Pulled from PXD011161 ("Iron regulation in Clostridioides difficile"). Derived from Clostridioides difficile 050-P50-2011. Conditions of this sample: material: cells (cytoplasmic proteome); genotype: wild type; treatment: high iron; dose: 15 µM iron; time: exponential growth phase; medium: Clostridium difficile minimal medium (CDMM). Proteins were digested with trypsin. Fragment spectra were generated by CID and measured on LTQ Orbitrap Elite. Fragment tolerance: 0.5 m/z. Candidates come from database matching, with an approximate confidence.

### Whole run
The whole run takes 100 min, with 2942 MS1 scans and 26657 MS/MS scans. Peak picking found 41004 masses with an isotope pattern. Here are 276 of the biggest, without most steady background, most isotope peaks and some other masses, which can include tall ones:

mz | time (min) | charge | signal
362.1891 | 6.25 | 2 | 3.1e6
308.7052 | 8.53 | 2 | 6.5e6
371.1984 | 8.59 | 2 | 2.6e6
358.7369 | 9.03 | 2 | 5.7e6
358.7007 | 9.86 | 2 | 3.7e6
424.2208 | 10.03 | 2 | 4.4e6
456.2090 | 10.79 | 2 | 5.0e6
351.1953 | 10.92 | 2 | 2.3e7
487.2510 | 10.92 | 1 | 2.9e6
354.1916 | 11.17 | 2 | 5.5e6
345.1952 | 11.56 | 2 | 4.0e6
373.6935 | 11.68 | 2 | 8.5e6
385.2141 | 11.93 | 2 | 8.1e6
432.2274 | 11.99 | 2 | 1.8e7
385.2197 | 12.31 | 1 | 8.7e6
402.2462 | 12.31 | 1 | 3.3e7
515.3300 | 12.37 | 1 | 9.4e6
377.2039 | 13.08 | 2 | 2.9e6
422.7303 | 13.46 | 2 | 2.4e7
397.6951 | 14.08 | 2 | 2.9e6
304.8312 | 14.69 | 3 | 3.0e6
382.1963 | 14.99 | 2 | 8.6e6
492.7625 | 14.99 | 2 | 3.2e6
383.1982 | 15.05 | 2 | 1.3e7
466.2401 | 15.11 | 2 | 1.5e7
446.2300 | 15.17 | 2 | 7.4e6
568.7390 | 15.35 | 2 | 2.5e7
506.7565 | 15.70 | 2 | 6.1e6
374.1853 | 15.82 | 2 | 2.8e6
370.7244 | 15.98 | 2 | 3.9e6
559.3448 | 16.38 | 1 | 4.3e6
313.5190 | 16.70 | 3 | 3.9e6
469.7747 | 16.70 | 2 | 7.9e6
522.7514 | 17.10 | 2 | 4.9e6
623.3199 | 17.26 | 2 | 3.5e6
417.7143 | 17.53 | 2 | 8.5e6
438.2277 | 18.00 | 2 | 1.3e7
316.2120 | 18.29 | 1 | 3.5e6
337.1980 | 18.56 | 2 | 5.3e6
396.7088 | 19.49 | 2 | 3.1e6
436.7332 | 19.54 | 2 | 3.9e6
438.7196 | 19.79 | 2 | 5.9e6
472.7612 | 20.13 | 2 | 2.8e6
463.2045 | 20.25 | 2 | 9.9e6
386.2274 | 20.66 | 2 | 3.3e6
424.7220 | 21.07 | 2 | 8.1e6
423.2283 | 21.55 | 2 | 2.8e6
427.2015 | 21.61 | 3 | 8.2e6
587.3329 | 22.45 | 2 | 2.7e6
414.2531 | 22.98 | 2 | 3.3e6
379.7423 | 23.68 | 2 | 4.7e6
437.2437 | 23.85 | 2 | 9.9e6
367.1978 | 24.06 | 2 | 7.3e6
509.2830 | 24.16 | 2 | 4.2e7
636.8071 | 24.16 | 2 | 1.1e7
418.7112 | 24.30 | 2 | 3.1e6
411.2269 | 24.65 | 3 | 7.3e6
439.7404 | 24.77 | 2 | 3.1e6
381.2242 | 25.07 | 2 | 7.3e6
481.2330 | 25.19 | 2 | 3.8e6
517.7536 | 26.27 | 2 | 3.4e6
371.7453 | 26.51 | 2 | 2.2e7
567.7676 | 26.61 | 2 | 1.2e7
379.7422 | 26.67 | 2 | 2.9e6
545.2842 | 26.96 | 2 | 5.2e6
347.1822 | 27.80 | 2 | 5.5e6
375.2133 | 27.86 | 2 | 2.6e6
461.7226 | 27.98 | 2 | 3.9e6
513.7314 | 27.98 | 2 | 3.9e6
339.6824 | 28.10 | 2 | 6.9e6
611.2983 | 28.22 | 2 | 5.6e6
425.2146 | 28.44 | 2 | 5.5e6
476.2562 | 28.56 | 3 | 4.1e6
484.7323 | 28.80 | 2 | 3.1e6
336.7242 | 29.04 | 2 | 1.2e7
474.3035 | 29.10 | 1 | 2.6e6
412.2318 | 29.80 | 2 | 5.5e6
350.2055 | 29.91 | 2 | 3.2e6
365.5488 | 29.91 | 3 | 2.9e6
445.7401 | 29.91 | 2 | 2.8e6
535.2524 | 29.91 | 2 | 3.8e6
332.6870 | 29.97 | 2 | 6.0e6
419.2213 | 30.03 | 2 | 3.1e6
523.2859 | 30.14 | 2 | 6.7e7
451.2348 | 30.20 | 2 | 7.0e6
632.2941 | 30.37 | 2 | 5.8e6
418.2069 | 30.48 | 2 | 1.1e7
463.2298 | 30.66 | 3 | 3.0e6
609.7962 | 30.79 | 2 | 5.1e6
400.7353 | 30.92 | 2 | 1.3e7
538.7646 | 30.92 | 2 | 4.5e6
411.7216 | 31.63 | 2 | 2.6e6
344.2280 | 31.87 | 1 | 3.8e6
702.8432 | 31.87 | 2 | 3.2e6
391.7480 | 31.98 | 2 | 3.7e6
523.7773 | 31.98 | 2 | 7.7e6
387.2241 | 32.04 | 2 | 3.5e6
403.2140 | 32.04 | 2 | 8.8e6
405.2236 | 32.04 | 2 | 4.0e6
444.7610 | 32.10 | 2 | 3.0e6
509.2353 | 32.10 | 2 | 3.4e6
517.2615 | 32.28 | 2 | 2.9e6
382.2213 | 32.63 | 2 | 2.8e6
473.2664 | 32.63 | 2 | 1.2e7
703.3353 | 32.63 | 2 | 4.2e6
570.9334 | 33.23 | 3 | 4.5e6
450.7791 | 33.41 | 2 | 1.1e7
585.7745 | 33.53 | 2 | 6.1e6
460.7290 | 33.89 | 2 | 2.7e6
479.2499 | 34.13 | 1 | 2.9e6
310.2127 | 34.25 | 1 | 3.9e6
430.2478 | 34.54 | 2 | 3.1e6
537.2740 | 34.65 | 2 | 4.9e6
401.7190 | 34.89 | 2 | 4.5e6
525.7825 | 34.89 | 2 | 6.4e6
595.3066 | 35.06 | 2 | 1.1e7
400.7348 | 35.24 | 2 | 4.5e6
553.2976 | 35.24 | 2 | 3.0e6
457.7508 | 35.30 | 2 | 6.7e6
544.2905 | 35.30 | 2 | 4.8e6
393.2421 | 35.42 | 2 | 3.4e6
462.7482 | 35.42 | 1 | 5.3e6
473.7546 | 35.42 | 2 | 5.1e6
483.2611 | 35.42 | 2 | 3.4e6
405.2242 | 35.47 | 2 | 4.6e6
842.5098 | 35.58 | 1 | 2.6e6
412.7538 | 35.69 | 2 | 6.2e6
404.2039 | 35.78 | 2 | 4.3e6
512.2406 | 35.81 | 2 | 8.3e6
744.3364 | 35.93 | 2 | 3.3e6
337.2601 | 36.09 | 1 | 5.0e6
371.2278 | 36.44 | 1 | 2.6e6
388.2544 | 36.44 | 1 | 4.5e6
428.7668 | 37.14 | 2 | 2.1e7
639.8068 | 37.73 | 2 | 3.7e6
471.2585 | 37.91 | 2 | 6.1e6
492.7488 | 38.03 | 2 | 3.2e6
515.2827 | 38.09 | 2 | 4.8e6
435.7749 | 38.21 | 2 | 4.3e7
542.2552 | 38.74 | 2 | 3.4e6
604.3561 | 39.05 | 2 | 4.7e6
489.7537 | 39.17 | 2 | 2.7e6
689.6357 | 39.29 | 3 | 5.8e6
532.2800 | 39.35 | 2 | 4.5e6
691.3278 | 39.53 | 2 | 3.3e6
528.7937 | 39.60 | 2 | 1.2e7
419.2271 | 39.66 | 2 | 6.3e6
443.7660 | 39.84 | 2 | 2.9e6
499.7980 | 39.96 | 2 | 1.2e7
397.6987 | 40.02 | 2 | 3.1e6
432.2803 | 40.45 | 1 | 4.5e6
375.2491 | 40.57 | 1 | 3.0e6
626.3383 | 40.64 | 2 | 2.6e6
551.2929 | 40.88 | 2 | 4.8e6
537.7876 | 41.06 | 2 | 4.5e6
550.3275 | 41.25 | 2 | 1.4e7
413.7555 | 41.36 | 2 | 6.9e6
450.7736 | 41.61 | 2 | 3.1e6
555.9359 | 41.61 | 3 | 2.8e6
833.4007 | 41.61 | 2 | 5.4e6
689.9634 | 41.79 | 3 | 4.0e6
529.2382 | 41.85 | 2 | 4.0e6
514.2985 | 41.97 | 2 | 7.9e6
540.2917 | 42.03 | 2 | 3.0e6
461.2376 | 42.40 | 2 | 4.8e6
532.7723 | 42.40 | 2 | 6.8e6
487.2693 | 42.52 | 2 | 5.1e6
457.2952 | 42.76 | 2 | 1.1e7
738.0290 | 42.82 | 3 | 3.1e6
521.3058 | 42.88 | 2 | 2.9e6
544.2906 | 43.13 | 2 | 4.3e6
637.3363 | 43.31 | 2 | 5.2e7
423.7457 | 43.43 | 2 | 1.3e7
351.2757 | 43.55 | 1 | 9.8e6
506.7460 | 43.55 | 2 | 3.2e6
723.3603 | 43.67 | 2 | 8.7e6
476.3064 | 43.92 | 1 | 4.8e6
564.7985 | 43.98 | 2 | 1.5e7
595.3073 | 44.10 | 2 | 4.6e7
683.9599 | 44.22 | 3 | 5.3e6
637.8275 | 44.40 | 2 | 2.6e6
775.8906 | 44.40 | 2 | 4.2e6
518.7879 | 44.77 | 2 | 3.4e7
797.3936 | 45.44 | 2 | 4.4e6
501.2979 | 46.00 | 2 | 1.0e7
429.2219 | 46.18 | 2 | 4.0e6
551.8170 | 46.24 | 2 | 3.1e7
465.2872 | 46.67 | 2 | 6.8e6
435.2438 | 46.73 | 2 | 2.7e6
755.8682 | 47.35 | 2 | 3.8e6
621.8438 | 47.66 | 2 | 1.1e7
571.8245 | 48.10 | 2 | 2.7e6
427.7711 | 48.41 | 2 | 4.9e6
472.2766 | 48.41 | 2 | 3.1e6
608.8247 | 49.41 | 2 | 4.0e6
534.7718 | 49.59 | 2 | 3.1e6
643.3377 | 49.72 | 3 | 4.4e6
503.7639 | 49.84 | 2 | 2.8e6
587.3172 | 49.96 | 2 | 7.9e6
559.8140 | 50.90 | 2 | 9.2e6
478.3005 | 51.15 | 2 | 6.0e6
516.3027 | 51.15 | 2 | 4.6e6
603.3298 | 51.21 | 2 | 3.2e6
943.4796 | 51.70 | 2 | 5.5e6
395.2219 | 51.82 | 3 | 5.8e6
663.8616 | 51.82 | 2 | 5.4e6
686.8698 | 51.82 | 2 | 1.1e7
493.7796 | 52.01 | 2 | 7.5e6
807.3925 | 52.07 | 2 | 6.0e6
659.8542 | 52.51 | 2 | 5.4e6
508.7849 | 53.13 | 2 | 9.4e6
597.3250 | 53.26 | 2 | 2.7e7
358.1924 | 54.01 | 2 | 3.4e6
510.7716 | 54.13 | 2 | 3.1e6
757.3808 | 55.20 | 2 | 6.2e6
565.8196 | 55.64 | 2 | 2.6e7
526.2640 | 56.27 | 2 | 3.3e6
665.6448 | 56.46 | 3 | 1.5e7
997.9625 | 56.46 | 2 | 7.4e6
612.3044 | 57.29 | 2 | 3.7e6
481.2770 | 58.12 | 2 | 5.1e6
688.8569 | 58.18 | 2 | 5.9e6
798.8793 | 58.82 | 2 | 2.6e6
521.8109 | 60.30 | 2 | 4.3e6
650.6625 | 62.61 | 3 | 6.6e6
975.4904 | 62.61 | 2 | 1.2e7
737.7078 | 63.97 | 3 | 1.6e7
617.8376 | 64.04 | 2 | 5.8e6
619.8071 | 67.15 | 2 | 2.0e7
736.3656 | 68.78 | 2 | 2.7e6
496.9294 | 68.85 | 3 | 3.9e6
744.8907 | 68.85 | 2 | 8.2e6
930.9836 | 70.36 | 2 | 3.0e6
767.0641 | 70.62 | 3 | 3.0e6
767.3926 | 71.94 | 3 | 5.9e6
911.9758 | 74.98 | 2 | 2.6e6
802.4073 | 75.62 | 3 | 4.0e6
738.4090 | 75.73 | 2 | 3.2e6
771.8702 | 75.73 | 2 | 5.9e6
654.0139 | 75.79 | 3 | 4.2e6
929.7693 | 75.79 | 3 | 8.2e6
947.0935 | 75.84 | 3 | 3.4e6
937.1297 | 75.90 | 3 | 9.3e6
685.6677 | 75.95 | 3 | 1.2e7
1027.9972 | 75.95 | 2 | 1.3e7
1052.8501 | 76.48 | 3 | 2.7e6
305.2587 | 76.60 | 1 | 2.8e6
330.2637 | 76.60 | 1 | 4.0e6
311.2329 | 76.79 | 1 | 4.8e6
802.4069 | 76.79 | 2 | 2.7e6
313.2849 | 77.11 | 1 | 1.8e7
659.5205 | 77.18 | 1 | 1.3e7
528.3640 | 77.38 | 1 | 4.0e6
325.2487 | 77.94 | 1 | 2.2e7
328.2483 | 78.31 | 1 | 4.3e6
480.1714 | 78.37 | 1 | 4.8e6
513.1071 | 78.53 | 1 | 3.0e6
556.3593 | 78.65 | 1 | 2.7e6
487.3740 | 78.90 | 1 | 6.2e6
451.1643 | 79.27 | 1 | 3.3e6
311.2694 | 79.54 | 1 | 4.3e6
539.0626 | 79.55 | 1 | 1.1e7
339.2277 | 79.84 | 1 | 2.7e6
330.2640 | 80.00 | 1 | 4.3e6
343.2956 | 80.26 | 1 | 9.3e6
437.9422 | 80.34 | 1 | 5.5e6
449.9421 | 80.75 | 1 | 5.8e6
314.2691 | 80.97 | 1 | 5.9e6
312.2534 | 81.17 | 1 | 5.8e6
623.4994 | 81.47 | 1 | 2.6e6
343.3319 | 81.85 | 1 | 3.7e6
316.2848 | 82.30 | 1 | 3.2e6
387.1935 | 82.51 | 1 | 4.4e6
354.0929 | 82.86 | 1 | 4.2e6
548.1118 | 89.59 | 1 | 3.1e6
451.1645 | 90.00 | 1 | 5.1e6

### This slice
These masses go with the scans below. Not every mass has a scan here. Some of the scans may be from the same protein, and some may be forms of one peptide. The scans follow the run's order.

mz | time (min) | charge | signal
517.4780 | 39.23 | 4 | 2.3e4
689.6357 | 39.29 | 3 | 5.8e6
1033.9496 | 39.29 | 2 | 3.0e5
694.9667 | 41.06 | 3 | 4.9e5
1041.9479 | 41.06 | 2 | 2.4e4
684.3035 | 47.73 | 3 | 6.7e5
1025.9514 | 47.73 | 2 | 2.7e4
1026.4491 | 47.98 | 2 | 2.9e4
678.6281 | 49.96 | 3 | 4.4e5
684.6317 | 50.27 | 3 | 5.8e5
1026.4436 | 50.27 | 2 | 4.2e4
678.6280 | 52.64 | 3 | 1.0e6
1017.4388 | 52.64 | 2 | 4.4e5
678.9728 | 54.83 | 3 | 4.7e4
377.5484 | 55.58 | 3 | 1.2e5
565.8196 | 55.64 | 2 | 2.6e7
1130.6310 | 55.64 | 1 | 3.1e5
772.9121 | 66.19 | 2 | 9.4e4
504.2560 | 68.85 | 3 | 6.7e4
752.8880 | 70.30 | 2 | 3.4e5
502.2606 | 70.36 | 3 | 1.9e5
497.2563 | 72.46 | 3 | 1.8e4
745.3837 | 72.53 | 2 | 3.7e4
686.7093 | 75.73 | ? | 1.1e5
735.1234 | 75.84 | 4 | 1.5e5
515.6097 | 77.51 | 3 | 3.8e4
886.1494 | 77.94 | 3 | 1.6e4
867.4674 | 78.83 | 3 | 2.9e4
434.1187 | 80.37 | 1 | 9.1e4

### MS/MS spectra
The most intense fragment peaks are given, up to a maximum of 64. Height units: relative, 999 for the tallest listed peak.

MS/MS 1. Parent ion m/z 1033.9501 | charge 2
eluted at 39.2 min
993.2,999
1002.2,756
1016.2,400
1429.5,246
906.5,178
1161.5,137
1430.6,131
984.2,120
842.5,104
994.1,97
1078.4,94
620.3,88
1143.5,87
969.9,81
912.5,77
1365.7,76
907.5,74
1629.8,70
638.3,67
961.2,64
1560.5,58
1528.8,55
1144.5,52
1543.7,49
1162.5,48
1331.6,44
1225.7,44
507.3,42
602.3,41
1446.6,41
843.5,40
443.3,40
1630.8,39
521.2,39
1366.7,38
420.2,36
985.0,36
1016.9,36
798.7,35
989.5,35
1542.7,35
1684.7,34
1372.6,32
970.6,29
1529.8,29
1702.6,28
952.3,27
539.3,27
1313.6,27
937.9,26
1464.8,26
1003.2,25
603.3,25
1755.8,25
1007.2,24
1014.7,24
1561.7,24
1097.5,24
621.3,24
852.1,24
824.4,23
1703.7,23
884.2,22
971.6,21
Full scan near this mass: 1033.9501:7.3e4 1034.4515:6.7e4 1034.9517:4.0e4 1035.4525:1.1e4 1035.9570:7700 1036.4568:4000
Rank 1: ENGHTVGFM[+15.9949]GDGINDAAAM[+15.9949]K 99%
Protein: Magnesium-transporting ATPase, P-type 1 (mgtA, Q180M0)
Annotation: y5 507.3, y9 906.5, y11 1078.4, y12 1225.7, y13 1372.6, y14 1429.5, y15 1528.8, y16 1629.8, y18^2 912.5, y19^2 969.9, b5 539.3, b6 638.3, b8 842.5, b9 989.5, b11 1161.5, b13 1331.6, b15 1560.5, b17 1702.6, b4-H2O 420.2, b5-H2O 521.2, b6-H2O 620.3, b8-H2O 824.4, b11-H2O 1143.5, b13-H2O 1313.6, b15-H2O 1542.7, b15-NH3 1543.7, b17-H2O 1684.7, b18-H2O 1755.8, b8+i 843.5, y9+i 907.5, b11+i 1162.5, y14+i 1430.6, y15+i 1529.8, b15+i 1561.7, y16+i 1630.8, b17+i 1703.7

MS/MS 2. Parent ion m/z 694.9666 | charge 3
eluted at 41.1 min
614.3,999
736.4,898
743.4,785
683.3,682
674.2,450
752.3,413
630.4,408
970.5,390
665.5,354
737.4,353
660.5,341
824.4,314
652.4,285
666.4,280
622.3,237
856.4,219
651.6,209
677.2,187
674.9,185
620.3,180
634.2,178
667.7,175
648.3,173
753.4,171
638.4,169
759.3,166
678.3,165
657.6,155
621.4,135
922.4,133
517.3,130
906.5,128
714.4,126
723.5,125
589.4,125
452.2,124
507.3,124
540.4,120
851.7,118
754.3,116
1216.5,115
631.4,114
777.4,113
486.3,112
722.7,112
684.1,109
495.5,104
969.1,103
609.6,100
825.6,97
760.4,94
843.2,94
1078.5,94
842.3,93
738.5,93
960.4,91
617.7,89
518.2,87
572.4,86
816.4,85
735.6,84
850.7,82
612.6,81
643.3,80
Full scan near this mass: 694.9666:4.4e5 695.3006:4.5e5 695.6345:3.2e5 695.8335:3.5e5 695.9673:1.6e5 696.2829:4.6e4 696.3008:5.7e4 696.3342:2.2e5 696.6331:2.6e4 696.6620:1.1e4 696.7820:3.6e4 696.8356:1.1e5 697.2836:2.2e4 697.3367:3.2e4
Against scan 1, this peptide measures about 15.99 Da heavier. The peaks in common include scan 1's b6, b8, y5, y9 and y11.
Rank 1: ENGHTVGFM[+31.9898]GDGINDAAAM[+15.9949]K 90%
Protein: Magnesium-transporting ATPase, P-type 1 (mgtA, Q180M0)
Annotation: y5 507.3, y6 622.3, y7 736.4, y9 906.5, y11 1078.5, y14^2 723.5, y18^3 614.3, b6 638.4, b8 842.3, b11^2 589.4, b12^2 617.7, b13^2 674.2, b16^2 824.4, b6-H2O 620.3, b13-H2O^2 665.5, y7+i 737.4

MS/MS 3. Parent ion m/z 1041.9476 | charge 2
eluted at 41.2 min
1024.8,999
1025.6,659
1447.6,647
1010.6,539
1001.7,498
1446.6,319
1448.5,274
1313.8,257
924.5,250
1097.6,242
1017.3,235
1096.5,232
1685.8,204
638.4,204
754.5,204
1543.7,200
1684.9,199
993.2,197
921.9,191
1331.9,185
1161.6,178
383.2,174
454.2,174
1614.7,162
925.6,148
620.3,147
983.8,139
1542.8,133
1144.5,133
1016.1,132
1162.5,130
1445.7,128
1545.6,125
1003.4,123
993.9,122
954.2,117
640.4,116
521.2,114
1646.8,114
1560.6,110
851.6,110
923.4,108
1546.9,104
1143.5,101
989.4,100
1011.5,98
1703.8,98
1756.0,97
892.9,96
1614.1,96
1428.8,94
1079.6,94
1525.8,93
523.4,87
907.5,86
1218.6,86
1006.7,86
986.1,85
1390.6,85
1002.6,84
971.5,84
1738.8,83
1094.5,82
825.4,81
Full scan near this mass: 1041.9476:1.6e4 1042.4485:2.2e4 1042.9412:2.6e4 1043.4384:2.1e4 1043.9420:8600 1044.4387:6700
Rank 1: ENGHTVGFM[+15.9949]GDGINDAAAM[+31.9898]K 40%; alternatively none of these 60%
Protein: Magnesium-transporting ATPase, P-type 1 (mgtA, Q180M0), if the peptide is right
Annotation: y5 523.4, y11 1094.5, b9 989.4, b11 1161.6, b12 1218.6, b15 1560.6, b5-H2O 521.2, b8-NH3 825.4, b9-H2O 971.5, b11-H2O 1143.5, b11-NH3 1144.5, b13-H2O 1313.8, b15-H2O 1542.8, b15-NH3 1543.7, b16-NH3 1614.7, b17-H2O 1684.9, b18-H2O 1756.0, b6-H2O or y6-H2O 620.3, y6 or b6 638.4, b14-NH3 or y14-NH3 1428.8, y14 or b14 1445.7, b11+i 1162.5

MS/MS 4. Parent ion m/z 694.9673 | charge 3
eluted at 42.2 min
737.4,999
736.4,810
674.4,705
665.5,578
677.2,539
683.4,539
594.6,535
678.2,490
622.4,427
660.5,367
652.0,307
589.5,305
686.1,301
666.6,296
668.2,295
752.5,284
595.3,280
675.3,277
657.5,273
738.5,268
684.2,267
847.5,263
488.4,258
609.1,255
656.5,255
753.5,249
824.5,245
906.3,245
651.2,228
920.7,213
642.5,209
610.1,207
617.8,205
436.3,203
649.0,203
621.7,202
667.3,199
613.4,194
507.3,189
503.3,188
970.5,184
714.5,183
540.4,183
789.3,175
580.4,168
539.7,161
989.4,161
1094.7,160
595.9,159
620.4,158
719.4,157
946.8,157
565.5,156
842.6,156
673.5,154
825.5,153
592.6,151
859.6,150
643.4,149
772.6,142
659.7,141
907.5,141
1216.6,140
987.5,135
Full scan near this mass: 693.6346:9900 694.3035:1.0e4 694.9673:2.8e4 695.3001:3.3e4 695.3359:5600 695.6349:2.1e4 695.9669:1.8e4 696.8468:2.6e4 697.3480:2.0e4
The same precursor as scan 2. Shared peaks include that scan's b11^2, b12^2, b13^2, y5, y6, y7 and y9.
Rank 1: ENGHTVGFM[+31.9898]GDGINDAAAM[+15.9949]K 90%
Protein: Magnesium-transporting ATPase, P-type 1 (mgtA, Q180M0)
Annotation: y4 436.3, y5 507.3, y6 622.4, y7 736.4, y9 906.3, y11^2 539.7, y18^2 920.7, y19^3 652.0, b9^2 503.3, b11^2 589.5, b12^2 617.8, b13^2 674.4, b9-H2O 987.5, b13-H2O^2 665.5, b16^2 or b8-H2O 824.5

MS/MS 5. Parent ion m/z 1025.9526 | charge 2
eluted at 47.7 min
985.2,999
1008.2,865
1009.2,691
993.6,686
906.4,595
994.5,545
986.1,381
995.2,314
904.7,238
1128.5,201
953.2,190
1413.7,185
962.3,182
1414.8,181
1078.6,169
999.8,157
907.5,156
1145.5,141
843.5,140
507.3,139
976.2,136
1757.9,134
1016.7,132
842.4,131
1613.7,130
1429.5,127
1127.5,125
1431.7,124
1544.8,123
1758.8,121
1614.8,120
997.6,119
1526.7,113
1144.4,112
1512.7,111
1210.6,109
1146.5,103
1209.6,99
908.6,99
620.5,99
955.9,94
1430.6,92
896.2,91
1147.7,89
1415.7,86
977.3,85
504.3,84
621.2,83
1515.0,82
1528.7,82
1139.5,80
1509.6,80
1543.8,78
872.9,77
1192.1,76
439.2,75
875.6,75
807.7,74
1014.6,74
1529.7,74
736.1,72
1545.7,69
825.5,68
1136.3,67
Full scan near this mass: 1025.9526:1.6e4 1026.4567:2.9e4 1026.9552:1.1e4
Against scan 1, the neutral mass is about 15.99 Da lighter. Recurring here: that scan's b8, y5, y9 and y11. Moved by the same mass: that scan's b11 to 1145.5, b15 to 1544.8, y12 to 1209.6, y14 to 1413.7, y15 to 1512.7.
Rank 1: ENGHTVGFMGDGINDAAAM[+15.9949]K 99%
Protein: Magnesium-transporting ATPase, P-type 1 (mgtA, Q180M0)
Annotation: y5 507.3, y9 906.4, y11 1078.6, y12 1209.6, y14 1413.7, y15 1512.7, y16 1613.7, y16^2 807.7, y18^2 904.7, b8 842.4, b11 1145.5, b14 1429.5, b15 1544.8, b18 1757.9, b6-H2O 620.5, b8-NH3 825.5, b11-H2O 1127.5, b11-NH3 1128.5, b15-H2O 1526.7, y9+i 907.5, b11+i 1146.5, y14+i 1414.8, b14+i 1430.6, b15+i 1545.7, y16+i 1614.8, b18+i 1758.8

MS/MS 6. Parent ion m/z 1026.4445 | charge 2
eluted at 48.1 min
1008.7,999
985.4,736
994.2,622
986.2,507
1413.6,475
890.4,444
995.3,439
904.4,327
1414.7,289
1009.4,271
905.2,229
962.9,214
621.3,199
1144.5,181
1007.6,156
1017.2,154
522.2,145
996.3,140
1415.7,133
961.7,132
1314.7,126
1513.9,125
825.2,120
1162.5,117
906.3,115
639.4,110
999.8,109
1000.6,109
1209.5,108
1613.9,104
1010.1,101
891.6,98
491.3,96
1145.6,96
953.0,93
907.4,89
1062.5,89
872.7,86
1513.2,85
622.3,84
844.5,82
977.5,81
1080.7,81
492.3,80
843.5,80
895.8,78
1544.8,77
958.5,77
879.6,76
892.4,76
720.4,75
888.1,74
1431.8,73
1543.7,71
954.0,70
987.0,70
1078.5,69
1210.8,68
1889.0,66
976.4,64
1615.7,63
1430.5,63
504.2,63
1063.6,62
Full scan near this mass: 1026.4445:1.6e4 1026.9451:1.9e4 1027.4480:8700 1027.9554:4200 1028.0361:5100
Compared with scan 5, this peptide measures about 0.98 Da heavier. Shared peaks include that scan's y12, y14, y16 and y18^2.
Rank 1: EN[+0.9840]GHTVGFM[+15.9949]GDGINDAAAMK 95%
Protein: Magnesium-transporting ATPase, P-type 1 (mgtA, Q180M0)
Annotation: y5 491.3, y7 720.4, y9 890.4, y11 1062.5, y12 1209.5, y14 1413.6, y16 1613.9, y18^2 904.4, b6 639.4, b8 843.5, b11 1162.5, b18^2 888.1, b5-H2O 522.2, b6-H2O 621.3, b8-H2O 825.2, b11-H2O 1144.5, b13-H2O 1314.7, b15-H2O 1543.7, b15-NH3 1544.8, b16-NH3 1615.7, b19-NH3 1889.0, precursor-H2O^2 1017.2, y11+i 1063.6, b11-H2O+i 1145.6, y14+i 1414.7

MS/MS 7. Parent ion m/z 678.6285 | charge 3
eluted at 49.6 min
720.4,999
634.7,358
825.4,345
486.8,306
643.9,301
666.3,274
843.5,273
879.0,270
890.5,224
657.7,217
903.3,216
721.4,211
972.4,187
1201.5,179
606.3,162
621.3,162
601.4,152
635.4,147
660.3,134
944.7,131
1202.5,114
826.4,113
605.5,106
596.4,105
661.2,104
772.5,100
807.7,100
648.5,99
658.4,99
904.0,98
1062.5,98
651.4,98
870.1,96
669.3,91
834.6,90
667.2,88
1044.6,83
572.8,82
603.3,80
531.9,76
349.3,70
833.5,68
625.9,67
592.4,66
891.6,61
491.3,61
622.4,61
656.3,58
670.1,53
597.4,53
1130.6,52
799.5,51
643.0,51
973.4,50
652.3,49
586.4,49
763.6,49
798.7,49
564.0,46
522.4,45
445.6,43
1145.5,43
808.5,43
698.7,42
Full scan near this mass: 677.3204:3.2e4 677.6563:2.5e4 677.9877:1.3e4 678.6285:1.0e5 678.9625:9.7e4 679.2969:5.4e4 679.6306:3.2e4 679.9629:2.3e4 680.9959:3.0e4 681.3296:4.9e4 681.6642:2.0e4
Relative to scan 6, the neutral mass is about 18.01 Da lighter. Shared peaks include that scan's y5, y7, y9 and y11. Shifted by that mass, divided by the ion's charge: scan 6's b6 to 621.3, b8 to 825.4, b18^2 to 879.0.
Rank 1: EN[-17.0265]GHTVGFM[+15.9949]GDGINDAAAMK 65%; alternatively none of these 35%
Protein: Magnesium-transporting ATPase, P-type 1 (mgtA, Q180M0), if the peptide is right
Annotation: y3 349.3, y5 491.3, y6 606.3, y7 720.4, y8 833.5, y9 890.5, y11 1062.5, y11^2 531.9, y12^2 605.5, b6 621.3, b8 825.4, b9 972.4, b9^2 486.8, b11^2 572.8, b12 1201.5, b12^2 601.4, b13^2 657.7, b15^2 772.5, b17^2 843.5, b18^2 879.0, y12-H2O^2 596.4, b6-H2O 603.3, b7-H2O 660.3, b12-H2O^2 592.4, b17-H2O^2 834.6, b18-H2O^2 870.1, y16^2 or b16^2 807.7, b6+i 622.4, y7+i 721.4, b8+i 826.4, y9+i 891.6, b9+i 973.4, b12+i 1202.5

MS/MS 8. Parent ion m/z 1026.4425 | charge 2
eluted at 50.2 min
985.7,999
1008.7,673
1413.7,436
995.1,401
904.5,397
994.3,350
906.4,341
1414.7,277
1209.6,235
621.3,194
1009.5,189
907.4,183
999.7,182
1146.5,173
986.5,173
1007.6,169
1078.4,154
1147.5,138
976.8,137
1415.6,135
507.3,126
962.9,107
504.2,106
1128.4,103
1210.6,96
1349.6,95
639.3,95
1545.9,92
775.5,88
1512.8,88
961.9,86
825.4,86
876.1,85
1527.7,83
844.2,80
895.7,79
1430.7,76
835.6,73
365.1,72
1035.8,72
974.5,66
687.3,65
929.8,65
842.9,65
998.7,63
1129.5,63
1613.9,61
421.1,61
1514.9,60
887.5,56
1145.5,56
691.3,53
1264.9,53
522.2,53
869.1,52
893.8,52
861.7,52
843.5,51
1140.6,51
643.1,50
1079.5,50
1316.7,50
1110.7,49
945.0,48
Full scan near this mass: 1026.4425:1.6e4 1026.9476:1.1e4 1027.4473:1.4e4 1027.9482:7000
Same precursor as scan 6, but 2 min later. A modification may sit on another residue here, which would move the fragments between the two sites. The peaks in common include scan 6's b6, b8, y12, y14 and y18^2.
Rank 1: EN[+0.9840]GHTVGFMGDGINDAAAM[+15.9949]K 95%
Protein: Magnesium-transporting ATPase, P-type 1 (mgtA, Q180M0)
Annotation: y3 365.1, y5 507.3, y9 906.4, y11 1078.4, y12 1209.6, y14 1413.7, y15 1512.8, y17^2 876.1, y18^2 904.5, y19^2 961.9, b6 639.3, b8 843.5, b9 974.5, b11 1146.5, b13 1316.7, b14 1430.7, b4-H2O 421.1, b5-H2O 522.2, b6-H2O 621.3, b8-H2O 825.4, b11-H2O 1128.4, b15-H2O 1527.7, y9+i 907.4, y11+i 1079.5, b11+i 1147.5, y12+i 1210.6, y14+i 1414.7

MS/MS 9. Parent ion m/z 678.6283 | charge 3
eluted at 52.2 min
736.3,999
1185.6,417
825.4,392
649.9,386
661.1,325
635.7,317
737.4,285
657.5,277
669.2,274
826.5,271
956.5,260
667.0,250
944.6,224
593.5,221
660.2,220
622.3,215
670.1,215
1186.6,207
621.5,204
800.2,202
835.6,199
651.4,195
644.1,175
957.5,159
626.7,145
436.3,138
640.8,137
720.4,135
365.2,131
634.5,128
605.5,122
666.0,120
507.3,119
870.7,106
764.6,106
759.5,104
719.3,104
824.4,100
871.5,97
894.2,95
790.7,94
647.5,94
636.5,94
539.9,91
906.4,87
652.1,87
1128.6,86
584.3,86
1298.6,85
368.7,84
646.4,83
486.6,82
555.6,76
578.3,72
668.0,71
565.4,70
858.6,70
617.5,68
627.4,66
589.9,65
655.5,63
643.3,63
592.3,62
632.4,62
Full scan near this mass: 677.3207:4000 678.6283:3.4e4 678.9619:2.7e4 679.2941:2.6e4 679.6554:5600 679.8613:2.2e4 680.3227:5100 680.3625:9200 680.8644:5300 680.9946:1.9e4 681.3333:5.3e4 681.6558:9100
Relative to scan 5, the neutral mass is about 17.03 Da lighter. Recurring here: that scan's y9. Moved by the same mass: that scan's b8 to 825.4, b11 to 1128.6.
Rank 1: EN[-17.0265]GHTVGFMGDGINDAAAM[+15.9949]K 65%; alternatively none of these 35%
Protein: Magnesium-transporting ATPase, P-type 1 (mgtA, Q180M0), if the peptide is right
Annotation: y3 365.2, y4 436.3, y6 622.3, y7 736.3, y9 906.4, y11^2 539.9, y12^2 605.5, y19^3 635.7, b6 621.5, b8 825.4, b9 956.5, b11 1128.6, b12 1185.6, b12^2 593.5, b13 1298.6, b13^2 649.9, b15^2 764.6, b16^2 800.2, b17^2 835.6, b19^2 944.6, y7-NH3 719.3, b13-H2O^2 640.8, y5 or b10^2 507.3, b12-H2O^2 or y17^3 584.3, y7+i 737.4, b9+i 957.5, b12+i 1186.6

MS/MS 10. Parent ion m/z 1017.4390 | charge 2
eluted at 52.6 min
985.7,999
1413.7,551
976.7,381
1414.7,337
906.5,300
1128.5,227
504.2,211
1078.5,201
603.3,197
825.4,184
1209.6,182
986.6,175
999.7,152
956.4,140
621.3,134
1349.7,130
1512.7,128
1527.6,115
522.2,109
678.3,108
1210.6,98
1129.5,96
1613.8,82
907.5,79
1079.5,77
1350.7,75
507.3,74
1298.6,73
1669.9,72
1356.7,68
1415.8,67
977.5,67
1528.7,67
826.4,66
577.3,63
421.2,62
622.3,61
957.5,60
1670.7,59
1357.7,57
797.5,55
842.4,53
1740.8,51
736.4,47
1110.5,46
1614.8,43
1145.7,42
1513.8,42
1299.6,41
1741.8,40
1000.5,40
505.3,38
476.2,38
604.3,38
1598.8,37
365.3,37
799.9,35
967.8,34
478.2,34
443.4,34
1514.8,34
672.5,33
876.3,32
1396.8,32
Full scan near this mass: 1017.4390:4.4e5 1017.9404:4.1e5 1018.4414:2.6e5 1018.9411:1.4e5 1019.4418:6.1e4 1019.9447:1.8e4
Compared with scan 5, the neutral mass is about 17.03 Da lighter. The peaks in common include that scan's y5, y9, y11, y12, y14, y15 and y16. Moved by the same mass: scan 5's b8 to 825.4, b11 to 1128.5, b15 to 1527.6, b18 to 1740.8.
Rank 1: EN[-17.0265]GHTVGFMGDGINDAAAM[+15.9949]K 70%; alternatively none of these 30%
Protein: Magnesium-transporting ATPase, P-type 1 (mgtA, Q180M0), if the peptide is right
Annotation: y3 365.3, y5 507.3, y7 736.4, y9 906.5, y11 1078.5, y12 1209.6, y13 1356.7, y14 1413.7, y15 1512.7, y16 1613.8, b4 421.2, b5 522.2, b6 621.3, b7 678.3, b8 825.4, b9 956.4, b11 1128.5, b13 1298.6, b15 1527.6, b16 1598.8, b16^2 799.9, b18 1740.8, b5-H2O 504.2, b6-H2O 603.3, b11-H2O 1110.5, a8 797.5, b8+i 826.4, y9+i 907.5, b9+i 957.5, y11+i 1079.5, b11+i 1129.5, y12+i 1210.6, b13+i 1299.6, y13+i 1357.7, y14+i 1414.7, y15+i 1513.8, b15+i 1528.7, y16+i 1614.8, b18+i 1741.8

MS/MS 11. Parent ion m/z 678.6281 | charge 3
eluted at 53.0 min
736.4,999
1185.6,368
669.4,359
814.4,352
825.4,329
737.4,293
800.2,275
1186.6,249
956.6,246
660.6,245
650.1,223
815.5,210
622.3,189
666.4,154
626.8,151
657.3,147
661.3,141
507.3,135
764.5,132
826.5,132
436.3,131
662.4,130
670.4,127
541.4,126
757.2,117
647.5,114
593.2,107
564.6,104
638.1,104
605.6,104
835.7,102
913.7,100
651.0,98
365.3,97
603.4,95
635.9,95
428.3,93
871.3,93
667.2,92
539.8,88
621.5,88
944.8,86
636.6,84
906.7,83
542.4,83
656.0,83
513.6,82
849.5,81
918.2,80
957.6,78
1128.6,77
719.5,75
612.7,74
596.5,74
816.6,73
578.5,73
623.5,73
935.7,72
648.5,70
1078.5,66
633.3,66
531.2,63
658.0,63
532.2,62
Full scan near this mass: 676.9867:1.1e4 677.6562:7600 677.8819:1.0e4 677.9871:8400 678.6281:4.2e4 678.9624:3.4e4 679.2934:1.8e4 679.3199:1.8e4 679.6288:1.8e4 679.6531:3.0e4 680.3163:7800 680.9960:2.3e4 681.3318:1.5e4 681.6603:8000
Compared with scan 5, this peptide measures about 17.03 Da lighter. The peaks in common include that scan's y5 and y11. Moved by the same mass: that scan's b8 to 825.4, b11 to 1128.6.
Rank 1: EN[-17.0265]GHTVGFMGDGINDAAAM[+15.9949]K 65%; alternatively none of these 35%
Protein: Magnesium-transporting ATPase, P-type 1 (mgtA, Q180M0), if the peptide is right
Annotation: y3 365.3, y4 436.3, y5 507.3, y6 622.3, y7 736.4, y8 849.5, y11 1078.5, y11^2 539.8, y12^2 605.6, y15^2 757.2, b8 825.4, b9 956.6, b11 1128.6, b12 1185.6, b13^2 650.1, b15^2 764.5, b16^2 800.2, b17^2 835.7, y12-H2O^2 596.5, b12^2 or a6 593.2, y6+i 623.5, y7+i 737.4, b8+i 826.5, b9+i 957.6, b12+i 1186.6

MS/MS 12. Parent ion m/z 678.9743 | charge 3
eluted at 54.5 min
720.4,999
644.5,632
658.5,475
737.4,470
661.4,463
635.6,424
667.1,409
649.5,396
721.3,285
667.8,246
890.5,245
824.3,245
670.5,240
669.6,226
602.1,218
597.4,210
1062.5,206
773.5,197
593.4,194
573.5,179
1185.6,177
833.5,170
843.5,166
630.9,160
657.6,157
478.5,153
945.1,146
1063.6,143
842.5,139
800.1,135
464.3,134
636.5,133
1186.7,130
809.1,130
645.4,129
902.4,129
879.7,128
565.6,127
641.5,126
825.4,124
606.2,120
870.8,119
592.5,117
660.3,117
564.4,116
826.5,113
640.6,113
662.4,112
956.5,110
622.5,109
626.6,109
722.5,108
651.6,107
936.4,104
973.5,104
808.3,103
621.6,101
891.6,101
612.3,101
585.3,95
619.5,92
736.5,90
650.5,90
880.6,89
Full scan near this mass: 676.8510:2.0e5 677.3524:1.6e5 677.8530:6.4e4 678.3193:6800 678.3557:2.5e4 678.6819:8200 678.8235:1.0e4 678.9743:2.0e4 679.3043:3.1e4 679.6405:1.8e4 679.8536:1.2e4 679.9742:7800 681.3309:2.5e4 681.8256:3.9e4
Compared with scan 5, this peptide measures about 15.99 Da lighter. The peaks in common include that scan's b8. Shifted by that mass: that scan's y9 to 890.5, y11 to 1062.5.
Rank 1: ENGHTVGFMGDGINDAAAMK 99%
Protein: Magnesium-transporting ATPase, P-type 1 (mgtA, Q180M0)
Annotation: y6 606.2, y7 720.4, y8 833.5, y9 890.5, y11 1062.5, y12^2 597.4, b8 842.5, b9 973.5, b11^2 573.5, b12^2 602.1, b13^2 658.5, b16^2 808.3, b18^2 879.7, b9-NH3 956.5, b13-H2O^2 649.5, y7+i 721.3, y9+i 891.6, y11+i 1063.6

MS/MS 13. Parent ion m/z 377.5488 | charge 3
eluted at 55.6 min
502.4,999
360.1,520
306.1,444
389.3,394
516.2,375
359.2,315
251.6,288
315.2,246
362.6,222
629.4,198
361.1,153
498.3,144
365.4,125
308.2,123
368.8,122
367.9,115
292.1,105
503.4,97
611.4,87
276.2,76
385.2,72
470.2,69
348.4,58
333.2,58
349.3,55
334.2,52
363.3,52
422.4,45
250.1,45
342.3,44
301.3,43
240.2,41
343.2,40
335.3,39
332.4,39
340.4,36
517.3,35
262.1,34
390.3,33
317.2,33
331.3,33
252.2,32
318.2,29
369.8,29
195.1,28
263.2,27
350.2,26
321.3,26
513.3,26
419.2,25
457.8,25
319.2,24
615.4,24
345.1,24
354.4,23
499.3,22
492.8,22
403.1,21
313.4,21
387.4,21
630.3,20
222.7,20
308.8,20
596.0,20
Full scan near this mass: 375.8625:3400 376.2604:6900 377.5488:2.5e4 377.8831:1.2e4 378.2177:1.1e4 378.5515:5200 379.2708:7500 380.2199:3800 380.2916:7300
Rank 1: ESADIILLEK 99%
Protein: Magnesium-transporting ATPase, P-type 1 (mgtA, Q180M0)
Annotation: y2 276.2, y3 389.3, y4 502.4, y5 615.4, y5^2 308.2, b5 516.2, b6 629.4, b6^2 315.2, b4-H2O 385.2, b6-H2O^2 306.1, b7-H2O^2 362.6, y3+i 390.3, y4+i 503.4, b5+i 517.3, b6+i 630.3

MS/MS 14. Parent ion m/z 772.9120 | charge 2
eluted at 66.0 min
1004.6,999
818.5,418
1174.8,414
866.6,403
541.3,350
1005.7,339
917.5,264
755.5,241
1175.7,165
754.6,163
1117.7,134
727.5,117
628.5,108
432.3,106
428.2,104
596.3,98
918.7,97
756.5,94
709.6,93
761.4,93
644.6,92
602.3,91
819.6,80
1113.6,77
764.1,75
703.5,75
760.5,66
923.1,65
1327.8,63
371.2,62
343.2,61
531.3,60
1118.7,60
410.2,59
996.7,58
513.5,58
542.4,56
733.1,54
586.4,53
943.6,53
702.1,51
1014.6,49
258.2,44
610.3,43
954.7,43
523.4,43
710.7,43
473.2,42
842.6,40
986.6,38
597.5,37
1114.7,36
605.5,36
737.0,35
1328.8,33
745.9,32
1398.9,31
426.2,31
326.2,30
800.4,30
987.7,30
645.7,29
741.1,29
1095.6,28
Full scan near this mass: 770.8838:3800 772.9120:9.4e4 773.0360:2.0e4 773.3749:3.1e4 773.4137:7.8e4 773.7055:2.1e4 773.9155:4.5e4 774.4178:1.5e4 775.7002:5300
Rank 1: AADIGISVDTAVDVAK 99%
Protein: Magnesium-transporting ATPase, P-type 1 (mgtA, Q180M0)
Annotation: y4 432.3, y5 531.3, y6 602.3, y7 703.5, y8 818.5, y9 917.5, y10 1004.6, y11 1117.7, y12 1174.8, y13^2 644.6, y14^2 702.1, b3 258.2, b4 371.2, b5 428.2, b6 541.3, b7 628.5, b8 727.5, b9 842.6, b10 943.6, b11 1014.6, b12 1113.6, b14 1327.8, b15 1398.9, y8-H2O 800.4, b5-H2O 410.2, b6-H2O 523.4, b7-H2O 610.3, b8-H2O 709.6, b11-H2O 996.7, b12-H2O 1095.6, a4 343.2, precursor-H2O^2 764.1, b6+i 542.4, b8-H2O+i 710.7, y8+i 819.6, y9+i 918.7, y10+i 1005.7, b12+i 1114.7, y11+i 1118.7, y12+i 1175.7, b14+i 1328.8

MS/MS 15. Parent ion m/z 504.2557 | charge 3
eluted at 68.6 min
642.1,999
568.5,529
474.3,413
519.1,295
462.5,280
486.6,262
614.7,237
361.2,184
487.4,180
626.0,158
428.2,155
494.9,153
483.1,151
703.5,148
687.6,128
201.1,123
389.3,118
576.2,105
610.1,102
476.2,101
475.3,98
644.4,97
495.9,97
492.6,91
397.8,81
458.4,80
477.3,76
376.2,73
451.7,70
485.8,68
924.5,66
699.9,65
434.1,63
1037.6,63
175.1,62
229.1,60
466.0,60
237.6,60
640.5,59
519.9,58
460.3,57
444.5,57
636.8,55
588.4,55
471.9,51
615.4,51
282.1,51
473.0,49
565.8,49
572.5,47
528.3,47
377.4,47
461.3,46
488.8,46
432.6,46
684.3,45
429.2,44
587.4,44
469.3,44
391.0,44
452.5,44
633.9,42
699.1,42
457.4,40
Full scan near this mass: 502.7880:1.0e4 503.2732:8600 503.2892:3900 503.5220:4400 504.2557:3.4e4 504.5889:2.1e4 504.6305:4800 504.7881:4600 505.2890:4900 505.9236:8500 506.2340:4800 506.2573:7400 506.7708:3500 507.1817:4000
Rank 1: DLM[+15.9949]VLEQGIIEGR plus a sodium ion in place of a proton (+21.982 Da), site not determined 90%
Protein: Magnesium-transporting ATPase, P-type 1 (mgtA, Q180M0)
Annotation: y1 175.1, y3 361.2, y4 474.3, y5 587.4, y6 644.4, y8^2 462.5, y9^2 519.1, y10^2 568.5, y11^2 642.1, b2 229.1, b3 376.2, b5 588.4, b8 924.5, b9 1037.6, b10^2 576.2, b11^2 640.5, a2 201.1

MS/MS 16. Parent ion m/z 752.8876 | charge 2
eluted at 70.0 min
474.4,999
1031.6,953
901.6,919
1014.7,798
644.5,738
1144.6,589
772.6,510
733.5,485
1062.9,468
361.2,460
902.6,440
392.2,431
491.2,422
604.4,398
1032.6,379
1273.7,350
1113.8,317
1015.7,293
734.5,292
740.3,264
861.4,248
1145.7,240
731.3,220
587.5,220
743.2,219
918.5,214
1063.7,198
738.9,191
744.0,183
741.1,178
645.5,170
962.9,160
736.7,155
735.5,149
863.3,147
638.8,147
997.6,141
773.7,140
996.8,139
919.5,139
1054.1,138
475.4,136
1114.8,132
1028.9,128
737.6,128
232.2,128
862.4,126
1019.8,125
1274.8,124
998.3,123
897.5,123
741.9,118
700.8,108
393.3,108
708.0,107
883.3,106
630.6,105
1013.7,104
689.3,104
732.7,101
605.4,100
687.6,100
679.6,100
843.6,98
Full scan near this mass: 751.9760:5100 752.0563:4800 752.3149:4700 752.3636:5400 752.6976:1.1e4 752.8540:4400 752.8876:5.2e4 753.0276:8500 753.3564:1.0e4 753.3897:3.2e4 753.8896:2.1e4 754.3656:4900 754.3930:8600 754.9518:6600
Compared with scan 15, the neutral mass is about 5.98 Da lighter. The peaks in common include scan 15's y3, y4, y5 and y6. Moved by the same mass: that scan's b8 to 918.5, b9 to 1031.6.
Rank 1: DLM[+31.9898]VLEQGIIEGR 90%
Protein: Magnesium-transporting ATPase, P-type 1 (mgtA, Q180M0)
Annotation: y2 232.2, y3 361.2, y4 474.4, y5 587.5, y6 644.5, y7 772.6, y8 901.6, y9 1014.7, y10 1113.8, b3 392.2, b4 491.2, b5 604.4, b6 733.5, b7 861.4, b8 918.5, b9 1031.6, b10 1144.6, b11 1273.7, y9-NH3 997.6, b7-H2O 843.6, b9-H2O 1013.7, b3+i 393.3, y4+i 475.4, b5+i 605.4, y6+i 645.5, b6+i 734.5, y7+i 773.7, b7+i 862.4, y8+i 902.6, b8+i 919.5, y9+i 1015.7, b9+i 1032.6, y10+i 1114.8, b10+i 1145.7, b11+i 1274.8

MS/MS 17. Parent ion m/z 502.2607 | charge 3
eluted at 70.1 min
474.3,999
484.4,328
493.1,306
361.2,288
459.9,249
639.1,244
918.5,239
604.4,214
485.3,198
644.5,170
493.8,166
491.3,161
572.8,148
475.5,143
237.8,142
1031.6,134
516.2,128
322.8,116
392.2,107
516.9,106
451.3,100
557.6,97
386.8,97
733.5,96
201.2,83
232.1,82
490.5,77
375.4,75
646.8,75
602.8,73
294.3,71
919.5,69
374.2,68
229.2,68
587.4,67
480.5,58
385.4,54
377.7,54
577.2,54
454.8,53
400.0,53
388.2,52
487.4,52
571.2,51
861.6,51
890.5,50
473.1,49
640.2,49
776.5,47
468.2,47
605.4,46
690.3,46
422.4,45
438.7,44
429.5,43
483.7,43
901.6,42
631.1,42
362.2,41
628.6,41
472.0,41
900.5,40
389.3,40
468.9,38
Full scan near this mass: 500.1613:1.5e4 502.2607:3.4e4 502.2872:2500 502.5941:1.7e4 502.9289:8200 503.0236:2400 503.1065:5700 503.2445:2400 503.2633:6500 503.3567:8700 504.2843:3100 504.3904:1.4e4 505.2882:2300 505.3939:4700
The same neutral mass as scan 16, in a different charge state and at about the same time. Recurring here: that scan's b8, b9, y2, y3, y4, y5, y6 and y8.
Rank 1: DLM[+31.9898]VLEQGIIEGR 90%
Protein: Magnesium-transporting ATPase, P-type 1 (mgtA, Q180M0)
Annotation: y2 232.1, y3 361.2, y4 474.3, y4^2 237.8, y5 587.4, y6 644.5, y6^2 322.8, y7^2 386.8, y8 901.6, y8^2 451.3, y10^2 557.6, y11^2 639.1, b2 229.2, b3 392.2, b4 491.3, b5 604.4, b6 733.5, b7 861.6, b8 918.5, b8^2 459.9, b9 1031.6, b9^2 516.2, b10^2 572.8, b3-H2O 374.2, b8-H2O 900.5, a2 201.2, y3+i 362.2, b5+i 605.4, b8+i 919.5

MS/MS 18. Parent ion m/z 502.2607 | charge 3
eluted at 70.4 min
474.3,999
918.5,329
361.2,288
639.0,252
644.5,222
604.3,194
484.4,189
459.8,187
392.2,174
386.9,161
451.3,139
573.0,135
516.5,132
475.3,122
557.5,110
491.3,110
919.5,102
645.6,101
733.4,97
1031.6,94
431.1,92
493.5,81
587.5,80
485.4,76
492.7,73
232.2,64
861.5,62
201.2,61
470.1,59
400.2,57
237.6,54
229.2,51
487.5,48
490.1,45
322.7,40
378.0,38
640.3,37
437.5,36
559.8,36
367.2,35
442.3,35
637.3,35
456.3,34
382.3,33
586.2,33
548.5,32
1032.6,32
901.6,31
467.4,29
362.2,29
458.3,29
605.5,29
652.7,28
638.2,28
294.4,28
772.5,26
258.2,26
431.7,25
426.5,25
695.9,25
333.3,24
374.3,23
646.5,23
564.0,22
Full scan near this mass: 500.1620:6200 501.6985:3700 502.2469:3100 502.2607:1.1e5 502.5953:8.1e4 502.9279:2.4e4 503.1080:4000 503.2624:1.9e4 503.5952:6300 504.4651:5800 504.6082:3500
The same precursor as scan 17 and at about the same time. Recurring here: scan 17's y4, y5, y6, y6^2, y7^2, y8, y10^2 and y11^2.
Rank 1: DLM[+31.9898]VLEQGIIEGR 90%
Protein: Magnesium-transporting ATPase, P-type 1 (mgtA, Q180M0)
Annotation: y2 232.2, y3 361.2, y4 474.3, y5 587.5, y6 644.5, y6^2 322.7, y7 772.5, y7^2 386.9, y8 901.6, y10^2 557.5, y11^2 639.0, b2 229.2, b3 392.2, b4 491.3, b5 604.3, b6 733.4, b6^2 367.2, b7 861.5, b7^2 431.1, b8 918.5, b8^2 459.8, b9 1031.6, b9^2 516.5, b10^2 573.0, y4-H2O 456.3, b3-H2O 374.3, a2 201.2, y3+i 362.2, y4+i 475.3, y6+i 645.6, b8+i 919.5, b9+i 1032.6

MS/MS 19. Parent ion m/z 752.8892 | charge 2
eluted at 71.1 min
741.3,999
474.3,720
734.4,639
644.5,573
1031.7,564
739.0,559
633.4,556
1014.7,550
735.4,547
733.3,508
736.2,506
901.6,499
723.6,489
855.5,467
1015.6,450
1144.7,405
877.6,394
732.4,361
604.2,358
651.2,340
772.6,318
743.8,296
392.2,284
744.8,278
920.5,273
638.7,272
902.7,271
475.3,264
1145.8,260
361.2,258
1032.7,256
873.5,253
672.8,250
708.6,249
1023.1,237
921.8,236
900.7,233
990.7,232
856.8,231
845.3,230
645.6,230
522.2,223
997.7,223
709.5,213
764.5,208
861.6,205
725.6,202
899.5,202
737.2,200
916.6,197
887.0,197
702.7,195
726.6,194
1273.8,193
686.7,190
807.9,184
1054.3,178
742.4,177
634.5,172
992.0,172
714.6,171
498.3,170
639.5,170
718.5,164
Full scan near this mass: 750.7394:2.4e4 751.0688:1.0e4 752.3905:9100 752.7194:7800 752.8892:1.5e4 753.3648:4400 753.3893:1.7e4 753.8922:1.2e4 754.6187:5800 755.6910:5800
The same precursor as scan 16. The peaks in common include that scan's b10, b11, y3, y4, y6, y7, y8 and y9.
Rank 1: DLM[+31.9898]VLEQGIIEGR 85%; alternatively none of these 15%
Protein: Magnesium-transporting ATPase, P-type 1 (mgtA, Q180M0)
Annotation: y3 361.2, y4 474.3, y6 644.5, y7 772.6, y8 901.6, y9 1014.7, b3 392.2, b5 604.2, b6 733.3, b7 861.6, b9 1031.7, b10 1144.7, b11 1273.8, precursor-H2O^2 743.8, y4+i 475.3, y6+i 645.6, y8+i 902.7, y9+i 1015.6, b9+i 1032.7, b10+i 1145.8

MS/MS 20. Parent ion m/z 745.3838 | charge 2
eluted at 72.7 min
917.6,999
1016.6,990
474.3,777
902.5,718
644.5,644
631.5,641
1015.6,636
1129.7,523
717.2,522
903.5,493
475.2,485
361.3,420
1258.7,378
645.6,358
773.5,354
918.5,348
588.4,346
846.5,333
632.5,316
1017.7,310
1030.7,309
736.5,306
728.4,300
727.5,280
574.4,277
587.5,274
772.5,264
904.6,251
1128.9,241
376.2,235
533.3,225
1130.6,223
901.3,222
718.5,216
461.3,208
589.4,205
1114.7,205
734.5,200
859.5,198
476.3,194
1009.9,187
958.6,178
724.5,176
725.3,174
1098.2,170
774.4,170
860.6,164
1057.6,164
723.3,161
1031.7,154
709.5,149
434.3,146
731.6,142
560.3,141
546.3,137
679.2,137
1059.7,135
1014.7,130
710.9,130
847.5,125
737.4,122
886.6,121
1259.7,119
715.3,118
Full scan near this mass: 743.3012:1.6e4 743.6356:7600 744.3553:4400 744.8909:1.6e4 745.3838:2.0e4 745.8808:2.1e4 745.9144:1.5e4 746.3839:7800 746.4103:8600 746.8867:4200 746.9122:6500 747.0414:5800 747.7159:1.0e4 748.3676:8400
Compared with scan 15, this peptide measures about 20.99 Da lighter. Recurring here: that scan's b3, b5, y3, y4, y5 and y6. Shifted by that mass, divided by the ion's charge: scan 15's b9 to 1016.6, y11^2 to 631.5.
Rank 1: DLM[+15.9949]VLEQ[+0.9840]GIIEGR 98%
Protein: Magnesium-transporting ATPase, P-type 1 (mgtA, Q180M0)
Annotation: y3 361.3, y4 474.3, y5 587.5, y6 644.5, y7 773.5, y8 902.5, y9 1015.6, y10 1114.7, y11^2 631.5, b3 376.2, b5 588.4, b7 846.5, b9 1016.6, b10 1129.7, b11 1258.7, a5 560.3, precursor-H2O^2 736.5, y6+i 645.6, y7+i 774.4, b7+i 847.5, b9+i 1017.7, b10+i 1130.6, b11+i 1259.7

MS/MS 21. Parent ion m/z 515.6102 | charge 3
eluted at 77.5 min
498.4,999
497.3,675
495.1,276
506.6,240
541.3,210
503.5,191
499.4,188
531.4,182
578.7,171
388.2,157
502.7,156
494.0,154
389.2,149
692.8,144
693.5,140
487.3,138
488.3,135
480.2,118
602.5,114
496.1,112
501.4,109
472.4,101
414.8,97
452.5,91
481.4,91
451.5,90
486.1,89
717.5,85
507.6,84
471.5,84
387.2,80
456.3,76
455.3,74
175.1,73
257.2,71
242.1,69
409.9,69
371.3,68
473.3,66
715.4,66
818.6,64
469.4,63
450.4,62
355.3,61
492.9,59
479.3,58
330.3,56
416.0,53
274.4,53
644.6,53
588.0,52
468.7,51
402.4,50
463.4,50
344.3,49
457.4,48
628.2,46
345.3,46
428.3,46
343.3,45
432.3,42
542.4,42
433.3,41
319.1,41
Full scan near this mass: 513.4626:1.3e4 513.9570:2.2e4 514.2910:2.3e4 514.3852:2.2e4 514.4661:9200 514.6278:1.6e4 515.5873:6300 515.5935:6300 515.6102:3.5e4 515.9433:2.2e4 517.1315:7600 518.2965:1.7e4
The same neutral mass as scan 14, at another charge, but 11 min later. The peaks in common include that scan's b4, b5, b6, y4, y5, y6, y8 and y13^2.
Rank 1: AADIGISVDTAVDVAK 99%
Protein: Magnesium-transporting ATPase, P-type 1 (mgtA, Q180M0)
Annotation: y4 432.3, y5 531.4, y6 602.5, y8 818.6, y8^2 409.9, y10^2 502.7, y12^2 588.0, y13^2 644.6, b4 371.3, b5 428.3, b6 541.3, b10^2 472.4, b6+i 542.4

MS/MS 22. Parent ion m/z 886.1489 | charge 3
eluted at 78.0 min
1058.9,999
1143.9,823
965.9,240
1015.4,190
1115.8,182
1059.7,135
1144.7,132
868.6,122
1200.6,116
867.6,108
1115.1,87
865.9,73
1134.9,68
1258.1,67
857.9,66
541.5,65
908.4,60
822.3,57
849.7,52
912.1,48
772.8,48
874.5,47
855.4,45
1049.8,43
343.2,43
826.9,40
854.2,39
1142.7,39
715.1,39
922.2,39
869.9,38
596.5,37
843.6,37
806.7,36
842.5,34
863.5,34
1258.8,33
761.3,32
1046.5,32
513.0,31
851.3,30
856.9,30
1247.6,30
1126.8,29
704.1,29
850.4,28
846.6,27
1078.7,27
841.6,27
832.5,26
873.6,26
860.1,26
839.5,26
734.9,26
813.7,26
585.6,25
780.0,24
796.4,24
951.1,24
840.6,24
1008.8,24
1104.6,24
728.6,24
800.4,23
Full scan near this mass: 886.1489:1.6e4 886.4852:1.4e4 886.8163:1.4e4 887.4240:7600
Compared with scan 21, the neutral mass is about 1111.62 Da heavier. Shifted by that mass, divided by the ion's charge: scan 21's y8^2 to 965.9 (y18^2 here), y10^2 to 1058.9 (y20^2 here), y12^2 to 1143.9 (y22^2 here).
Rank 1: AADIGISVDTAVDVAKESADIILLEK 99%
Protein: Magnesium-transporting ATPase, P-type 1 (mgtA, Q180M0)
Annotation: y7 843.6, y11 1258.8, y13^2 715.1, y18^2 965.9, y19^2 1015.4, y20^2 1058.9, y21^2 1115.1, y22^2 1143.9, b9 842.5, y23^2 or a13 1200.6

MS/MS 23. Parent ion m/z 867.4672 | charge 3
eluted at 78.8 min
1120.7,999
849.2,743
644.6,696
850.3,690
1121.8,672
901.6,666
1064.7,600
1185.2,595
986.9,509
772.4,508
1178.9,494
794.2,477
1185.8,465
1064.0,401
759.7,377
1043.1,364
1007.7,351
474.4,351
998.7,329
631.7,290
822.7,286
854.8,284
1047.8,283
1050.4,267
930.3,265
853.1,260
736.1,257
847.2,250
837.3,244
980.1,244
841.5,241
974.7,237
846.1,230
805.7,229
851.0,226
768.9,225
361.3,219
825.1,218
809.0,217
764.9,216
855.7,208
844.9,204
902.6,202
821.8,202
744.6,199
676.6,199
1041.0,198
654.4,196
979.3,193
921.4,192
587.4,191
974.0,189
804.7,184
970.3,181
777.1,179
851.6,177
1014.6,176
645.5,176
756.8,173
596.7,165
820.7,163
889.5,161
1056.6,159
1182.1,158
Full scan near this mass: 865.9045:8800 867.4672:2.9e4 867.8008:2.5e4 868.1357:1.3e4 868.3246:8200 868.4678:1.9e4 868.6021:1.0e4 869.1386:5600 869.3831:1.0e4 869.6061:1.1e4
Against scan 15, the neutral mass is about 1089.63 Da heavier. The peaks in common include scan 15's y3, y4, y5 and y6. Shifted by that mass, divided by the ion's charge: scan 15's b10^2 to 1120.7 (b20^2 here), b11^2 to 1185.2 (b21^2 here).
Rank 1: ESADIILLEKDLM[+15.9949]VLEQGIIEGR 99%
Protein: Magnesium-transporting ATPase, P-type 1 (mgtA, Q180M0)
Annotation: y3 361.3, y4 474.4, y5 587.4, y6 644.6, y7 772.4, y8 901.6, y9 1014.6, y14^2 809.0, y16^2 930.3, y17^2 986.9, y18^2 1043.1, b13^2 744.6, b14^2 794.2, b17^2 979.3, b18^2 1007.7, b19^2 1064.0, b20^2 1120.7, b21^2 1185.2, b15-H2O^2 841.5, y6+i 645.5, y8+i 902.6

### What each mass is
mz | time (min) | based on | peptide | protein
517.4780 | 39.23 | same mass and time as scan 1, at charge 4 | ENGHTVGFM[+15.9949]GDGINDAAAM[+15.9949]K | mgtA
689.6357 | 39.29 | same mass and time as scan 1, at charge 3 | ENGHTVGFM[+15.9949]GDGINDAAAM[+15.9949]K | mgtA
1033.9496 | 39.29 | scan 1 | ENGHTVGFM[+15.9949]GDGINDAAAM[+15.9949]K | mgtA
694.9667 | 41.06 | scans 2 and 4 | ENGHTVGFM[+31.9898]GDGINDAAAM[+15.9949]K | mgtA
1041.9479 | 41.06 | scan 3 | ENGHTVGFM[+15.9949]GDGINDAAAM[+31.9898]K (only a guess) | mgtA, if the peptide is right
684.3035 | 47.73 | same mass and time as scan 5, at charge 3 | ENGHTVGFMGDGINDAAAM[+15.9949]K | mgtA
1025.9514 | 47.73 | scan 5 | ENGHTVGFMGDGINDAAAM[+15.9949]K | mgtA
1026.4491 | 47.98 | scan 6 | EN[+0.9840]GHTVGFM[+15.9949]GDGINDAAAMK | mgtA
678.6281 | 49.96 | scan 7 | EN[-17.0265]GHTVGFM[+15.9949]GDGINDAAAMK (uncertain) | mgtA, if the peptide is right
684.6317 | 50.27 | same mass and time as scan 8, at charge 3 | EN[+0.9840]GHTVGFMGDGINDAAAM[+15.9949]K | mgtA
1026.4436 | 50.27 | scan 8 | EN[+0.9840]GHTVGFMGDGINDAAAM[+15.9949]K | mgtA
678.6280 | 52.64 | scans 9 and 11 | EN[-17.0265]GHTVGFMGDGINDAAAM[+15.9949]K (uncertain) | mgtA, if the peptide is right
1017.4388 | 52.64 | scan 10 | EN[-17.0265]GHTVGFMGDGINDAAAM[+15.9949]K (uncertain) | mgtA, if the peptide is right
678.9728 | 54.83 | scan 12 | ENGHTVGFMGDGINDAAAMK | mgtA
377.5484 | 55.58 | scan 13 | ESADIILLEK | mgtA
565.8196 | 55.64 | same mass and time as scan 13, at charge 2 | ESADIILLEK | mgtA
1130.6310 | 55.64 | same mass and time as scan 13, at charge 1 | ESADIILLEK | mgtA
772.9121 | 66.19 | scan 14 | AADIGISVDTAVDVAK | mgtA
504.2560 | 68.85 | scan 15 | DLM[+15.9949]VLEQGIIEGR plus a sodium ion in place of a proton (+21.982 Da), site not determined | mgtA
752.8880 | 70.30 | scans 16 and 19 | DLM[+31.9898]VLEQGIIEGR | mgtA
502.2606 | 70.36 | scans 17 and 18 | DLM[+31.9898]VLEQGIIEGR | mgtA
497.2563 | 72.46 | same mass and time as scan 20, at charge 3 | DLM[+15.9949]VLEQ[+0.9840]GIIEGR | mgtA
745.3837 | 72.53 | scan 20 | DLM[+15.9949]VLEQ[+0.9840]GIIEGR | mgtA
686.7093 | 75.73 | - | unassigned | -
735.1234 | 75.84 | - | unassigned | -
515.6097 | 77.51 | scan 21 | AADIGISVDTAVDVAK | mgtA
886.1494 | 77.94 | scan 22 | AADIGISVDTAVDVAKESADIILLEK | mgtA
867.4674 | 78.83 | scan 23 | ESADIILLEKDLM[+15.9949]VLEQGIIEGR | mgtA
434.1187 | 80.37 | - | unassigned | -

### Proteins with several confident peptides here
- Scans 1, 2, 4, 5, 6, 8, 12, 13, 14, 15, 16, 17, 18, 19, 20, 21, 22 and 23: 6 peptides of Magnesium-transporting ATPase, P-type 1 (mgtA, Q180M0). These scans cover residues 630-688 of its 921 residues. Scans 3, 7, 9, 10 and 11 may belong here too.